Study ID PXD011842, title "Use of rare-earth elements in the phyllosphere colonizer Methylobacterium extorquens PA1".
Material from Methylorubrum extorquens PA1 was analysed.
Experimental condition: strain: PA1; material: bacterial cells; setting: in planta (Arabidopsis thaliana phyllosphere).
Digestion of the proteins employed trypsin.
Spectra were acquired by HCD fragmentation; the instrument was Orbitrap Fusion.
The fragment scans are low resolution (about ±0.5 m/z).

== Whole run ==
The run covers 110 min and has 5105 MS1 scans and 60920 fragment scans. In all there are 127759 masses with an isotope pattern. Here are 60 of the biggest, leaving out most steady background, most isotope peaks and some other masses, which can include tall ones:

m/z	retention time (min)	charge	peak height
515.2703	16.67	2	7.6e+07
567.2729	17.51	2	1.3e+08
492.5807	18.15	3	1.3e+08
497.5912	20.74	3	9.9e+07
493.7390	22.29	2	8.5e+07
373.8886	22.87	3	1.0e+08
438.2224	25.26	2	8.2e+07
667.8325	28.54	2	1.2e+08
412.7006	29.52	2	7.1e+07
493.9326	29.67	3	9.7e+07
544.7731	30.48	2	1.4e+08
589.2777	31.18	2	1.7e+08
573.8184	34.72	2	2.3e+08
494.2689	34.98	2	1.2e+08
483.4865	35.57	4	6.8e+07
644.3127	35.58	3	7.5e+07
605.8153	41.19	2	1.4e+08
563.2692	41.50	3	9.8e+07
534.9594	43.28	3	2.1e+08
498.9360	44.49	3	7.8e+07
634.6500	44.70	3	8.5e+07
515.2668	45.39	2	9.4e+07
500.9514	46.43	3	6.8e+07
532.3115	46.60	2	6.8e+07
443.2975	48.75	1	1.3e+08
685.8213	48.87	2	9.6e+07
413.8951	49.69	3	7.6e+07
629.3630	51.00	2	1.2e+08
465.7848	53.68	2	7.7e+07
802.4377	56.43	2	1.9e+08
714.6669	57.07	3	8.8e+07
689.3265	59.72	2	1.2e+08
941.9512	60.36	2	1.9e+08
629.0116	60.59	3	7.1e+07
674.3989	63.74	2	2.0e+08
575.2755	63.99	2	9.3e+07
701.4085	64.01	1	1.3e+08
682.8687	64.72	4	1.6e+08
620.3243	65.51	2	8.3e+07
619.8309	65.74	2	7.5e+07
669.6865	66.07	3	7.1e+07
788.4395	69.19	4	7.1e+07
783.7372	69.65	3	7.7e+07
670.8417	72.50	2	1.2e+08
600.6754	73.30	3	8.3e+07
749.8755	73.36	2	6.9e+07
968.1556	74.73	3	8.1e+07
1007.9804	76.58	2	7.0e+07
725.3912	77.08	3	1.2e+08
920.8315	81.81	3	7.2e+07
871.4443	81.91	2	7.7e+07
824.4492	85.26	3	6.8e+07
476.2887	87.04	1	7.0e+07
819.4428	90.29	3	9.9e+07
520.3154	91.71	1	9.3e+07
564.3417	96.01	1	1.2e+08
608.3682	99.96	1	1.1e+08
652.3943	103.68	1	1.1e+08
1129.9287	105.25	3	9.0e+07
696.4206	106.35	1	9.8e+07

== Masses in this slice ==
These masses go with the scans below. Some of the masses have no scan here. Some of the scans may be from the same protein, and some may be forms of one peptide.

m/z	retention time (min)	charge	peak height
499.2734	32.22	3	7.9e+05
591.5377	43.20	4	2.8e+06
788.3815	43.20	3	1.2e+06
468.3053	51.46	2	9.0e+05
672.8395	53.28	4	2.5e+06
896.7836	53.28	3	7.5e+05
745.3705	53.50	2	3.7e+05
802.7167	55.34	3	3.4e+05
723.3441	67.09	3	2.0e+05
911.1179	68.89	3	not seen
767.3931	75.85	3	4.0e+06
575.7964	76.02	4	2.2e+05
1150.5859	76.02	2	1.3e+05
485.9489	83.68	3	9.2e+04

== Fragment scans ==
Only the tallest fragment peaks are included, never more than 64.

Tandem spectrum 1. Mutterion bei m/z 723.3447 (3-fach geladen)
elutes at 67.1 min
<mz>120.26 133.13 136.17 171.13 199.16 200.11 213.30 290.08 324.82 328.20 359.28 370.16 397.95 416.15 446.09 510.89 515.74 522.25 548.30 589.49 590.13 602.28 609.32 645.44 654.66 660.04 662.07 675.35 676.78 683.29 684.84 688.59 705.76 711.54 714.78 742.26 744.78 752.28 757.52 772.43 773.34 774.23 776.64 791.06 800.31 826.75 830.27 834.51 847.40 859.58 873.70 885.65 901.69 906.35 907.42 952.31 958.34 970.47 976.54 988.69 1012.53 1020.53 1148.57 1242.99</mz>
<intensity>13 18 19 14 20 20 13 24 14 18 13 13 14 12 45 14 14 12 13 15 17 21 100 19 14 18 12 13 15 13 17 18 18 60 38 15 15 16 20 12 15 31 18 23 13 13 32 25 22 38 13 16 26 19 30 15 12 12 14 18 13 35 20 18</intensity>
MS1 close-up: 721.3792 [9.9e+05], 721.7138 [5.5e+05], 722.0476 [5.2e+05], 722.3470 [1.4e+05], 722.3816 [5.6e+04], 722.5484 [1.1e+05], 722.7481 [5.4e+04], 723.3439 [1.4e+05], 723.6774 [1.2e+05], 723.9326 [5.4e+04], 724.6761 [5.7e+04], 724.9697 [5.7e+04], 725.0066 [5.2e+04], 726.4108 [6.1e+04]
Top hit: VIRDYEMIC(cam)ESYYSAIR, probability 99%
Source protein: UPF0262 protein BK022_14910 (BK022_14910, A0A1S1P2X8, Methylorubrum extorquens)
Peak labels: 359.28 (y(3)) | 446.09 (y(4)) | 609.32 (y(5)) | 772.43 (y(6)) | 859.58 (y(7)) | 1148.57 (y(9)) | 213.30 (b(2)) | 907.42 (b(7)) | 1020.53 (b(8)) | 510.89 (b(8)++) | 136.17 (imm Y)

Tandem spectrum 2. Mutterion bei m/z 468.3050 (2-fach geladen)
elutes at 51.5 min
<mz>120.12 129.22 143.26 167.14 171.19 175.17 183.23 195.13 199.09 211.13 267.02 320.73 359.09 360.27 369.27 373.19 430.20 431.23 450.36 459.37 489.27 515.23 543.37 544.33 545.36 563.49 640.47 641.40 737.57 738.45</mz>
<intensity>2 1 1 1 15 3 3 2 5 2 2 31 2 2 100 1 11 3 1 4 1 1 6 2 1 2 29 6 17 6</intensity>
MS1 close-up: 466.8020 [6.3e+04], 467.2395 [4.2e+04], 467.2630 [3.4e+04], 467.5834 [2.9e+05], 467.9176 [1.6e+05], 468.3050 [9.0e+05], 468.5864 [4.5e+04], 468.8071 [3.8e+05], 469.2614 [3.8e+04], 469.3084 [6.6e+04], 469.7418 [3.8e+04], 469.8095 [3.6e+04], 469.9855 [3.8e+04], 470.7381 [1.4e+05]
Top hit: VVPPIAAIR, probability 95%
Source protein: PepSY domain-containing protein (KEC54_08230, A0AAX3WLF5, Methylorubrum extorquens)
Peak labels: 175.17 (y(1)) | 359.09 (y(3)) | 430.20 (y(4)) | 543.37 (y(5)) | 640.47 (y(6)) | 320.73 (y(6)++) | 737.57 (y(7)) | 369.27 (y(7)++) | 199.09 (b(2)) | 171.19 (a(2)) | 459.37 (prec-H2O++) | 431.23 (y(4) M+1) | 544.33 (y(5) M+1) | 641.40 (y(6) M+1) | 738.45 (y(7) M+1)

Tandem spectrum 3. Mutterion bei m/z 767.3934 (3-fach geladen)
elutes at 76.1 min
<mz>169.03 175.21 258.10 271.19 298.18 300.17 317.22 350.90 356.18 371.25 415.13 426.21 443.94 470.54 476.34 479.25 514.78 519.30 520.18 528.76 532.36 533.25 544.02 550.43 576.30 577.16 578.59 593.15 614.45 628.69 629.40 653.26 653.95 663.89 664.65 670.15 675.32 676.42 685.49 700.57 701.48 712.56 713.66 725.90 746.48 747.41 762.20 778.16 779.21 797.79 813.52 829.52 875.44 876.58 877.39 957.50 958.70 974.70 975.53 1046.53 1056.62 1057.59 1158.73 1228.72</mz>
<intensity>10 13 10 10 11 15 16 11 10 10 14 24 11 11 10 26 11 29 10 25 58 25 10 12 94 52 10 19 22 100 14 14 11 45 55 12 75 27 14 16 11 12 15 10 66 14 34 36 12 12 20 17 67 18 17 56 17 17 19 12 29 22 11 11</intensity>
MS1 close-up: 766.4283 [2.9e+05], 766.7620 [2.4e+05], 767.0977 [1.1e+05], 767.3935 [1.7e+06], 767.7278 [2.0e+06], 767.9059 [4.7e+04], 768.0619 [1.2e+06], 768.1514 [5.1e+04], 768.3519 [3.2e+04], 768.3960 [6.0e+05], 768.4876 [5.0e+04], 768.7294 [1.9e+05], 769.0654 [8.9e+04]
Top hit: RFEVPAEQVQAAVEAVGSDAAR, probability 99%
Source protein: Uncharacterized protein (TK0001_4873, A0A2N9AVZ1, Methylorubrum extorquens)
Peak labels: 175.21 (y(1)) | 317.22 (y(3)) | 519.30 (y(5)) | 576.30 (y(6)) | 675.32 (y(7)) | 746.48 (y(8)) | 875.44 (y(9)) | 532.36 (b(4)) | 629.40 (b(5)) | 350.90 (b(6)++) | 829.52 (b(7)) | 957.50 (b(8)) | 479.25 (b(8)++) | 1056.62 (b(9)) | 528.76 (b(9)++) | 628.69 (b(11)++) | 663.89 (b(12)++) | 713.66 (b(13)++) | 778.16 (b(14)++) | 813.52 (b(15)++) | 300.17 (y(3)-NH3) | 520.18 (y(5) M+1) | 533.25 (b(4) M+1) | 676.42 (y(7) M+1) | 747.41 (y(8) M+1) | 876.58 (y(9) M+1) | 958.70 (b(8) M+1) | 1057.59 (b(9) M+1)

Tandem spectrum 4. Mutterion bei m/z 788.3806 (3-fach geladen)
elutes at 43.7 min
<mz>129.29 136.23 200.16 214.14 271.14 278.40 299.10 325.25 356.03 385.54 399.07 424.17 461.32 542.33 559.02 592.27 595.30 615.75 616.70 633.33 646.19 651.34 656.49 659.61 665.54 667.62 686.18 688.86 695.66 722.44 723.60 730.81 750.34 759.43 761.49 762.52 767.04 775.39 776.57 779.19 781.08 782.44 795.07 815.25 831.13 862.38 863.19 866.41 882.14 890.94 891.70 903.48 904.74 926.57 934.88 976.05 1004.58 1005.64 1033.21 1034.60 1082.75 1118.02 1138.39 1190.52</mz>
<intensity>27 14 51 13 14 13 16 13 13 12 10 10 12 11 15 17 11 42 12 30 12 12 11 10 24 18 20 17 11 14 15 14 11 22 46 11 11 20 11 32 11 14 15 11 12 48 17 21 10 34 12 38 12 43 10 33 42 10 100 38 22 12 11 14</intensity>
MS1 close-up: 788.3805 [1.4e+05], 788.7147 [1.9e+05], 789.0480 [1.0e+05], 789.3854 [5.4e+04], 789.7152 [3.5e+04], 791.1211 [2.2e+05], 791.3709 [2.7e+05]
Top hit: GAAVGGVAGHMAGHGVMGAAAGC(cam)ALGR, probability 50%; else GAAVGGVAGHMAGHGVMGAAAGC(cam)AIGR, probability 50%
The sequence fits with Ile and with Leu.
Source protein: 17 kDa surface antigen (KEC54_01290, A0AAX3WIS2, Methylorubrum extorquens)
Peak labels for the leading candidate: 633.33 (y(6)) | 775.39 (y(8)) | 903.48 (y(10)) | 1034.60 (y(11)) | 1190.52 (y(13)) | 862.38 (y(18)++) | 890.94 (y(19)++) | 926.57 (y(20)++) | 976.05 (y(21)++) | 651.34 (y(21)+++) | 1004.58 (y(22)++) | 1033.21 (y(23)++) | 1082.75 (y(24)++) | 1118.02 (y(25)++) | 200.16 (b(3)) | 299.10 (b(4)) | 615.75 (b(15)++) | 665.54 (b(16)++) | 795.07 (b(19)++) | 214.14 (y(2)-H2O) | 656.49 (b(16)-H2O++) | 750.34 (b(18)-H2O++) | 759.43 (b(18)++ or b(10)-H2O) | 782.44 (prec-H2O+++) | 776.57 (y(8) M+1)

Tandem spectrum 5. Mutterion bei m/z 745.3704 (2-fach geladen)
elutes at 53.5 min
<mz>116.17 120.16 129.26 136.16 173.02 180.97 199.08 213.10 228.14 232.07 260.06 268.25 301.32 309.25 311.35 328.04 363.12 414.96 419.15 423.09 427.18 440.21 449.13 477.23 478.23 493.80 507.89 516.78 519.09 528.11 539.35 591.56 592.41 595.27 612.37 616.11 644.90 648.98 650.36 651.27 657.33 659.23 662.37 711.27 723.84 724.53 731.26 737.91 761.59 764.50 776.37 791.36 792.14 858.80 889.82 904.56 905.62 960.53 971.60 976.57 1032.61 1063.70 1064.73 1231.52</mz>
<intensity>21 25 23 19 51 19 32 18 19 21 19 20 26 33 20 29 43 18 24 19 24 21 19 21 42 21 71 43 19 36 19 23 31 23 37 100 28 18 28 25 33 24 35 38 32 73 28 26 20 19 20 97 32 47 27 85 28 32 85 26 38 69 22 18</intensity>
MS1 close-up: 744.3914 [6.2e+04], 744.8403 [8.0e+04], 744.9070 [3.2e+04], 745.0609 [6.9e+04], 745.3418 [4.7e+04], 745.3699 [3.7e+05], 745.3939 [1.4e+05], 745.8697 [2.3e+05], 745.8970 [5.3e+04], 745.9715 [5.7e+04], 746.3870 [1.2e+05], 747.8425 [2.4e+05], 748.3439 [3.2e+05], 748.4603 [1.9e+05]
Top hit: TASPTQIEAIDMGR, probability 99%
Source protein: UPF0262 protein BK022_14910 (BK022_14910, A0A1S1P2X8, Methylorubrum extorquens)
Peak labels: 363.12 (y(3)) | 478.23 (y(4)) | 591.56 (y(5)) | 662.37 (y(6)) | 791.36 (y(7)) | 904.56 (y(8)) | 1032.61 (y(9)) | 516.78 (y(9)++) | 616.11 (y(11)++) | 173.02 (b(2)) | 260.06 (b(3)) | 440.21 (b(5)-H2O) | 232.07 (y(2) or a(3)) | 905.62 (y(8) M+1)

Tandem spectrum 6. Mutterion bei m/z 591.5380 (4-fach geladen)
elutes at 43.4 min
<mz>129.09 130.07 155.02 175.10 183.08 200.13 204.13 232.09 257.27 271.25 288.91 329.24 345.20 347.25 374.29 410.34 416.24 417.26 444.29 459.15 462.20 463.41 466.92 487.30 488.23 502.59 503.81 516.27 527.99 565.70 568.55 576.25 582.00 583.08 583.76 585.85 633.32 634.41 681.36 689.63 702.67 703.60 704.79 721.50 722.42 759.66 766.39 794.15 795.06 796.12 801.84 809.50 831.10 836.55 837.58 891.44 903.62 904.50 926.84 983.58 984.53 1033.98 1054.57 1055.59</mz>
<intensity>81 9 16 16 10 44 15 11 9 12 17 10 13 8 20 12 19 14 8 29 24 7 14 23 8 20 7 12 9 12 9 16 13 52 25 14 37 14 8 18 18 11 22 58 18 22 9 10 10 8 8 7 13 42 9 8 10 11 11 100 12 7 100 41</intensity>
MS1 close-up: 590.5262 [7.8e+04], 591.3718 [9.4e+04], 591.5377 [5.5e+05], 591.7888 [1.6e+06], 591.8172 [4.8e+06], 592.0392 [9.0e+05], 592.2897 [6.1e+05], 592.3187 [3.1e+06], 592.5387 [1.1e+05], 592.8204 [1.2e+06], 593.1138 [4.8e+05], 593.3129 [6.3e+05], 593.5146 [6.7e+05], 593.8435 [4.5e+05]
Top hit: GAAVGGVAGHMAGHGVMGAAAGC(cam)ALGR, probability 50%; else GAAVGGVAGHMAGHGVMGAAAGC(cam)AIGR, probability 50%
The sequence fits with Ile and with Leu.
Source protein: 17 kDa surface antigen (KEC54_01290, A0AAX3WIS2, Methylorubrum extorquens)
Peak labels for the leading candidate: 175.10 (y(1)) | 232.09 (y(2)) | 345.20 (y(3)) | 416.24 (y(4)) | 576.25 (y(5)) | 633.32 (y(6)) | 794.15 (y(17)++) | 129.09 (b(2)) | 200.13 (b(3)) | 759.66 (b(18)++) | 795.06 (b(19)++) | 634.41 (y(6) M+1)

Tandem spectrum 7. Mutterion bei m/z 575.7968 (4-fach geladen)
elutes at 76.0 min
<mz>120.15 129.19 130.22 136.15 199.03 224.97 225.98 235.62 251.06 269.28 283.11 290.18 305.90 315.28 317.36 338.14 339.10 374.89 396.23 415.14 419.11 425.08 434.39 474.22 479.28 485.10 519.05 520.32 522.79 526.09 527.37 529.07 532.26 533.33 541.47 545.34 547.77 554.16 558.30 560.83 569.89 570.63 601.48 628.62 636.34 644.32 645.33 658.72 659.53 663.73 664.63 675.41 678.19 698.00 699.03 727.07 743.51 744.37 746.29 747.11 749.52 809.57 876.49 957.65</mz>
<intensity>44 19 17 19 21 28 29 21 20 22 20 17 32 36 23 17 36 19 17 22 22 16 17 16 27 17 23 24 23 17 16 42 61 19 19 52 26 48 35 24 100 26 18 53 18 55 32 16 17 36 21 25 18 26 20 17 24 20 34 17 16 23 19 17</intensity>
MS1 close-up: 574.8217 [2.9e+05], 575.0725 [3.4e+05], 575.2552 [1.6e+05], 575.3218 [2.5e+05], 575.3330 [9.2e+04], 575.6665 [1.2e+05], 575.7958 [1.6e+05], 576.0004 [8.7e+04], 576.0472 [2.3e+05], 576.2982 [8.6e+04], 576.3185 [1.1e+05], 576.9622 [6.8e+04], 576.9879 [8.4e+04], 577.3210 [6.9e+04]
Same neutral mass as scan 3, at another charge and at about the same time. The peaks in common include scan 3's b(8)++, b(9)++, b(11)++, b(12)++, y(3), y(5), y(7) and y(8).
Top hit: RFEVPAEQVQAAVEAVGSDAAR, probability 99%
Source protein: Uncharacterized protein (TK0001_4873, A0A2N9AVZ1, Methylorubrum extorquens)
Peak labels: 317.36 (y(3)) | 519.05 (y(5)) | 675.41 (y(7)) | 746.29 (y(8)) | 532.26 (b(4)) | 315.28 (b(5)++) | 479.28 (b(8)++) | 529.07 (b(9)++) | 628.62 (b(11)++) | 663.73 (b(12)++) | 129.19 (a(1)) | 120.15 (imm F) | 533.33 (b(4) M+1) | 747.11 (y(8) M+1)

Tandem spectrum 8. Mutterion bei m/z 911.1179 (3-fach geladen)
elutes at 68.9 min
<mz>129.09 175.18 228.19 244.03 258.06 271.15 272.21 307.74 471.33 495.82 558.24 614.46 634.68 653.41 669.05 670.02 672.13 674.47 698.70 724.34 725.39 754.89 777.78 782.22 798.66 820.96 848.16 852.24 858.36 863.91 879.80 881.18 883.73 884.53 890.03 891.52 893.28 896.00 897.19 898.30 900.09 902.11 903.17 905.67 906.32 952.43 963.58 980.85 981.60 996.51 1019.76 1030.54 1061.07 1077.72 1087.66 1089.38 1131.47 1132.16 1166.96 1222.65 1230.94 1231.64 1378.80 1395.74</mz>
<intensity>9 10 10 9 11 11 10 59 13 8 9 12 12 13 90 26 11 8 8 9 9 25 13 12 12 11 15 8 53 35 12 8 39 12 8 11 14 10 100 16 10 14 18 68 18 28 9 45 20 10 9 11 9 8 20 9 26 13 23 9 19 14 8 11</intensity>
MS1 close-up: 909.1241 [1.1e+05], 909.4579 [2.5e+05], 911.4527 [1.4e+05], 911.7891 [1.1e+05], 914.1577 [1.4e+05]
Top hit: (carb)-VQEASDVGHAVSGDPAQVVLDAPRDR, probability 80%
Source protein: Uncharacterized protein (TK0001_4873, A0A2N9AVZ1, Methylorubrum extorquens), if the peptide is right
Peak labels: 175.18 (y(1)) | 614.46 (y(5)) | 307.74 (y(5)++) | 669.05 (y(12)++) | 754.89 (y(14)++) | 798.66 (y(15)++) | 848.16 (y(16)++) | 883.73 (y(17)++) | 952.43 (y(18)++) | 980.85 (y(19)++) | 1087.66 (y(21)++) | 1131.47 (y(22)++) | 1166.96 (y(23)++) | 863.91 (y(25)+++) | 271.15 (b(2)) | 558.24 (b(5)) | 1395.74 (b(14)) | 698.70 (b(14)++) | 782.22 (b(16)++) | 896.00 (b(18)++) | 1378.80 (b(14)-NH3) | 471.33 (b(4) or y(8)++)

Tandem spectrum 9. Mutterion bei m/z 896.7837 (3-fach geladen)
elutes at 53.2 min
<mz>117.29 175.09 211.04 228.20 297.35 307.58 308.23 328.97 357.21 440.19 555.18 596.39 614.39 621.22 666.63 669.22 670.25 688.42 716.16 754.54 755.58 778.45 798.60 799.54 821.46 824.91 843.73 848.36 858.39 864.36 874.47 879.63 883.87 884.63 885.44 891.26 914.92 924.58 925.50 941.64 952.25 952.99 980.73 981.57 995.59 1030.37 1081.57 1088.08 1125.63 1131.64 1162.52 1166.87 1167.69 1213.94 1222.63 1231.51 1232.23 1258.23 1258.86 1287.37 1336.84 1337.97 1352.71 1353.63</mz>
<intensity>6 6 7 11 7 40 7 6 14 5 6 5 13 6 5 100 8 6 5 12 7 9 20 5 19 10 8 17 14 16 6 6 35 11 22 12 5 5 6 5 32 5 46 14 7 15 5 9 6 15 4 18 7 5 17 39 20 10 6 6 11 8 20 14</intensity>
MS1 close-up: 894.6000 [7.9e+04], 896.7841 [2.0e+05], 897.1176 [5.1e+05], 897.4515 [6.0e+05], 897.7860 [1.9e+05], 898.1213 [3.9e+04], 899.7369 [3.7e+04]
Top hit: VQEASDVGHAVSGDPAQVVLDAPRDR, probability 99%
Source protein: Uncharacterized protein (TK0001_4873, A0A2N9AVZ1, Methylorubrum extorquens)
Peak labels: 175.09 (y(1)) | 614.39 (y(5)) | 307.58 (y(5)++) | 941.64 (y(8)) | 1336.84 (y(12)) | 669.22 (y(12)++) | 798.60 (y(15)++) | 848.36 (y(16)++) | 883.87 (y(17)++) | 952.25 (y(18)++) | 1030.37 (y(20)++) | 754.54 (y(22)+++) | 1166.87 (y(23)++) | 778.45 (y(23)+++) | 1231.51 (y(24)++) | 821.46 (y(24)+++) | 228.20 (b(2)) | 357.21 (b(3)) | 1352.71 (b(14)) | 824.91 (b(17)++) | 596.39 (y(5)-H2O) | 1162.52 (b(12)-H2O) | 980.73 (y(19)++ or b(20)++) | 891.26 (prec-H2O+++) | 1337.97 (y(12) M+1) | 1353.63 (b(14) M+1)

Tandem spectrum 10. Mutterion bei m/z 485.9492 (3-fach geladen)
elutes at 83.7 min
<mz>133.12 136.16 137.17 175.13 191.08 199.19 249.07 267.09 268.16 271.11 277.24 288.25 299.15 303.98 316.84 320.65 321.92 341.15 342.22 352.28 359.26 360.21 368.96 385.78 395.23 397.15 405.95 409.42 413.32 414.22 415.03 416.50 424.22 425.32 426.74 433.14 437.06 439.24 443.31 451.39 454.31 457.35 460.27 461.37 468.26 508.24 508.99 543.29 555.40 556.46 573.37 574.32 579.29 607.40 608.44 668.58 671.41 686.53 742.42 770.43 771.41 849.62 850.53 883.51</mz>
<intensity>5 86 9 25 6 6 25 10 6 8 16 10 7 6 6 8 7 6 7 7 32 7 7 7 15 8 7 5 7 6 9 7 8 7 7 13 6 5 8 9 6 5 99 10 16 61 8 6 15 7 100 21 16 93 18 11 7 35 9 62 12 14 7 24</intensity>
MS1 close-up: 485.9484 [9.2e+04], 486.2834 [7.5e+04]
Top hit: HEAGLVYLLTALR, probability 99%
Source protein: PepSY domain-containing protein (KEC54_08230, A0AAX3WLF5, Methylorubrum extorquens)
Peak labels: 175.13 (y(1)) | 288.25 (y(2)) | 359.26 (y(3)) | 460.27 (y(4)) | 573.37 (y(5)) | 686.53 (y(6)) | 849.62 (y(7)) | 267.09 (b(2)) | 395.23 (b(4)) | 508.24 (b(5)) | 607.40 (b(6)) | 770.43 (b(7)) | 385.78 (b(7)++) | 883.51 (b(8)) | 342.22 (y(3)-NH3) | 443.31 (y(4)-NH3) | 555.40 (y(5)-H2O) | 249.07 (b(2)-H2O) | 136.16 (imm Y) | 360.21 (y(3) M+1) | 461.37 (y(4) M+1) | 574.32 (y(5) M+1) | 608.44 (b(6) M+1) | 771.41 (b(7) M+1) | 850.53 (y(7) M+1)

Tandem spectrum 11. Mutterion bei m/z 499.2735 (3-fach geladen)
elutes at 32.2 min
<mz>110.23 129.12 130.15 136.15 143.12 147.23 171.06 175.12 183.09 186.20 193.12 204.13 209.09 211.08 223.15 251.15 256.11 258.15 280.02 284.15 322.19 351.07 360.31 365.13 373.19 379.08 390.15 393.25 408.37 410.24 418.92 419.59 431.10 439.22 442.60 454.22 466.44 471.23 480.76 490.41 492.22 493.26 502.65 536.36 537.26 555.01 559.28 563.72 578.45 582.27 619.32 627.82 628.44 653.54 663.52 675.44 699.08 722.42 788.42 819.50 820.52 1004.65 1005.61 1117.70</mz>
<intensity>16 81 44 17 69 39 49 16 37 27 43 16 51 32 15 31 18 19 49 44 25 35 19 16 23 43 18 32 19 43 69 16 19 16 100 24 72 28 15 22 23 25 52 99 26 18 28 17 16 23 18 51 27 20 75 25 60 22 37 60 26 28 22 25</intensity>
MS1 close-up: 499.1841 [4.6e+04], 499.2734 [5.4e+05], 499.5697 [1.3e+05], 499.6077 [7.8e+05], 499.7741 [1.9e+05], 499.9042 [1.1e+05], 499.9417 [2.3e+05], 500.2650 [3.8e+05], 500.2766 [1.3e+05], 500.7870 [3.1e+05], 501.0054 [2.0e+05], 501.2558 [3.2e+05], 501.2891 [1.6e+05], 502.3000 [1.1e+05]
Top hit: VAAHLGKPWPYEK, probability 99%
Source protein: Uncharacterized protein (TK0001_4873, A0A2N9AVZ1, Methylorubrum extorquens)
Peak labels: 147.23 (y(1)) | 439.22 (y(3)) | 536.36 (y(4)) | 722.42 (y(5)) | 819.50 (y(6)) | 410.24 (y(6)++) | 1004.65 (y(8)) | 502.65 (y(8)++) | 1117.70 (y(9)) | 559.28 (y(9)++) | 627.82 (y(10)++) | 418.92 (y(10)+++) | 663.52 (y(11)++) | 442.60 (y(11)+++) | 699.08 (y(12)++) | 466.44 (y(12)+++) | 171.06 (b(2)) | 492.22 (b(5)) | 480.76 (b(9)++) | 675.44 (b(12)++) | 129.12 (y(1)-H2O) | 258.15 (y(2)-H2O) | 143.12 (a(2)) | 110.23 (imm H) | 136.15 (imm Y) | 537.26 (y(4) M+1) | 820.52 (y(6) M+1) | 1005.61 (y(8) M+1)

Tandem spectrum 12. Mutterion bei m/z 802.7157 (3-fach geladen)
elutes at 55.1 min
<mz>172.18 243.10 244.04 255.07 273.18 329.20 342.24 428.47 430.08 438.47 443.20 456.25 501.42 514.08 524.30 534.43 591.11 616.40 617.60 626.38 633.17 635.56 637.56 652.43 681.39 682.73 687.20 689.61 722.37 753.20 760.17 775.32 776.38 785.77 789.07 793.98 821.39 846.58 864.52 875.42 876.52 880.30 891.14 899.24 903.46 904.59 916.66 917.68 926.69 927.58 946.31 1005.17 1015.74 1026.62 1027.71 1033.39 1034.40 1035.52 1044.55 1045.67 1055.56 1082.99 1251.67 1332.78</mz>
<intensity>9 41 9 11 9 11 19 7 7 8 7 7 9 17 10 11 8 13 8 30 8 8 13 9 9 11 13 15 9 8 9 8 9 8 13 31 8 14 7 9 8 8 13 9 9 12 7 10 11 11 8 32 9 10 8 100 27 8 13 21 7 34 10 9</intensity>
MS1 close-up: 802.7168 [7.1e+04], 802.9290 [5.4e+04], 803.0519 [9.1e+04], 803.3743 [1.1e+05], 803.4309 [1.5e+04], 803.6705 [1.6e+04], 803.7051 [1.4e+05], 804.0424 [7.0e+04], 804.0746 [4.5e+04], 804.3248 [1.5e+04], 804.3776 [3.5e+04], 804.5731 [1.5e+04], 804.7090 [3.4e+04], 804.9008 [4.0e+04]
Top hit: (carb)-GAAVGGVAGHMAGHGVMGAAAGC(cam)ALGR, probability 45%; else (carb)-GAAVGGVAGHMAGHGVMGAAAGC(cam)AIGR, probability 45%
The sequence fits with Ile and with Leu.
Source protein: 17 kDa surface antigen (KEC54_01290, A0AAX3WIS2, Methylorubrum extorquens)
Peak labels for the leading candidate: 633.17 (y(6)) | 775.32 (y(8)) | 846.58 (y(9)) | 903.46 (y(10)) | 793.98 (y(17)++) | 891.14 (y(19)++) | 926.69 (y(20)++) | 1033.39 (y(23)++) | 1082.99 (y(24)++) | 722.37 (y(24)+++) | 172.18 (b(2)) | 243.10 (b(3)) | 342.24 (b(4)) | 456.25 (b(6)) | 626.38 (b(8)) | 637.56 (b(15)++) | 687.20 (b(16)++) | 616.40 (y(6)-NH3)

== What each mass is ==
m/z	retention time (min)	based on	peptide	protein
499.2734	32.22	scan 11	VAAHLGKPWPYEK	Uncharacterized protein (A0A2N9AVZ1)
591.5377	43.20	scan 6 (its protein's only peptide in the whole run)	GAAVGGVAGHMAGHGVMGAAAGC(cam)ALGR (I or L uncertain)	17 kDa surface antigen (A0AAX3WIS2) (rests on one peptide)
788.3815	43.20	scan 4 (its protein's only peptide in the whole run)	GAAVGGVAGHMAGHGVMGAAAGC(cam)ALGR (I or L uncertain)	17 kDa surface antigen (A0AAX3WIS2) (rests on one peptide)
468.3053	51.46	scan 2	VVPPIAAIR	PepSY domain-containing protein (A0AAX3WLF5)
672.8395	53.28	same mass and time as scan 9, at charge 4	VQEASDVGHAVSGDPAQVVLDAPRDR	Uncharacterized protein (A0A2N9AVZ1)
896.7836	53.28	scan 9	VQEASDVGHAVSGDPAQVVLDAPRDR	Uncharacterized protein (A0A2N9AVZ1)
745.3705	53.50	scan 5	TASPTQIEAIDMGR	UPF0262 protein BK022_14910 (A0A1S1P2X8)
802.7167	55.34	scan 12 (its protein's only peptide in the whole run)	(carb)-GAAVGGVAGHMAGHGVMGAAAGC(cam)ALGR (I or L uncertain)	17 kDa surface antigen (A0AAX3WIS2) (rests on one peptide)
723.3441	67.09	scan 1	VIRDYEMIC(cam)ESYYSAIR	UPF0262 protein BK022_14910 (A0A1S1P2X8)
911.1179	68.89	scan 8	(carb)-VQEASDVGHAVSGDPAQVVLDAPRDR (uncertain)	Uncharacterized protein (A0A2N9AVZ1), if the peptide is right
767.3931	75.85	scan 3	RFEVPAEQVQAAVEAVGSDAAR	Uncharacterized protein (A0A2N9AVZ1)
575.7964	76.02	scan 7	RFEVPAEQVQAAVEAVGSDAAR	Uncharacterized protein (A0A2N9AVZ1)
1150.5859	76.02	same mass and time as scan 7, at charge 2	RFEVPAEQVQAAVEAVGSDAAR	Uncharacterized protein (A0A2N9AVZ1)
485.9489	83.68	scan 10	HEAGLVYLLTALR	PepSY domain-containing protein (A0AAX3WLF5)

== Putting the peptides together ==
- Scans 1 and 5: 2 peptides of UPF0262 protein BK022_14910 (BK022_14910, A0A1S1P2X8, Methylorubrum extorquens). These scans cover residues 104-134 of its 174 residues.
- Scans 2 and 10: 2 peptides of PepSY domain-containing protein (KEC54_08230, A0AAX3WLF5, Methylorubrum extorquens). These scans cover residues 119-127 and 146-158 of its 179 residues.
- Scans 3, 7, 9 and 11: 3 peptides of Uncharacterized protein (TK0001_4873, A0A2N9AVZ1, Methylorubrum extorquens). These scans cover residues 2-27 and 33-67 of its 71 residues. Scan 8 may belong here too.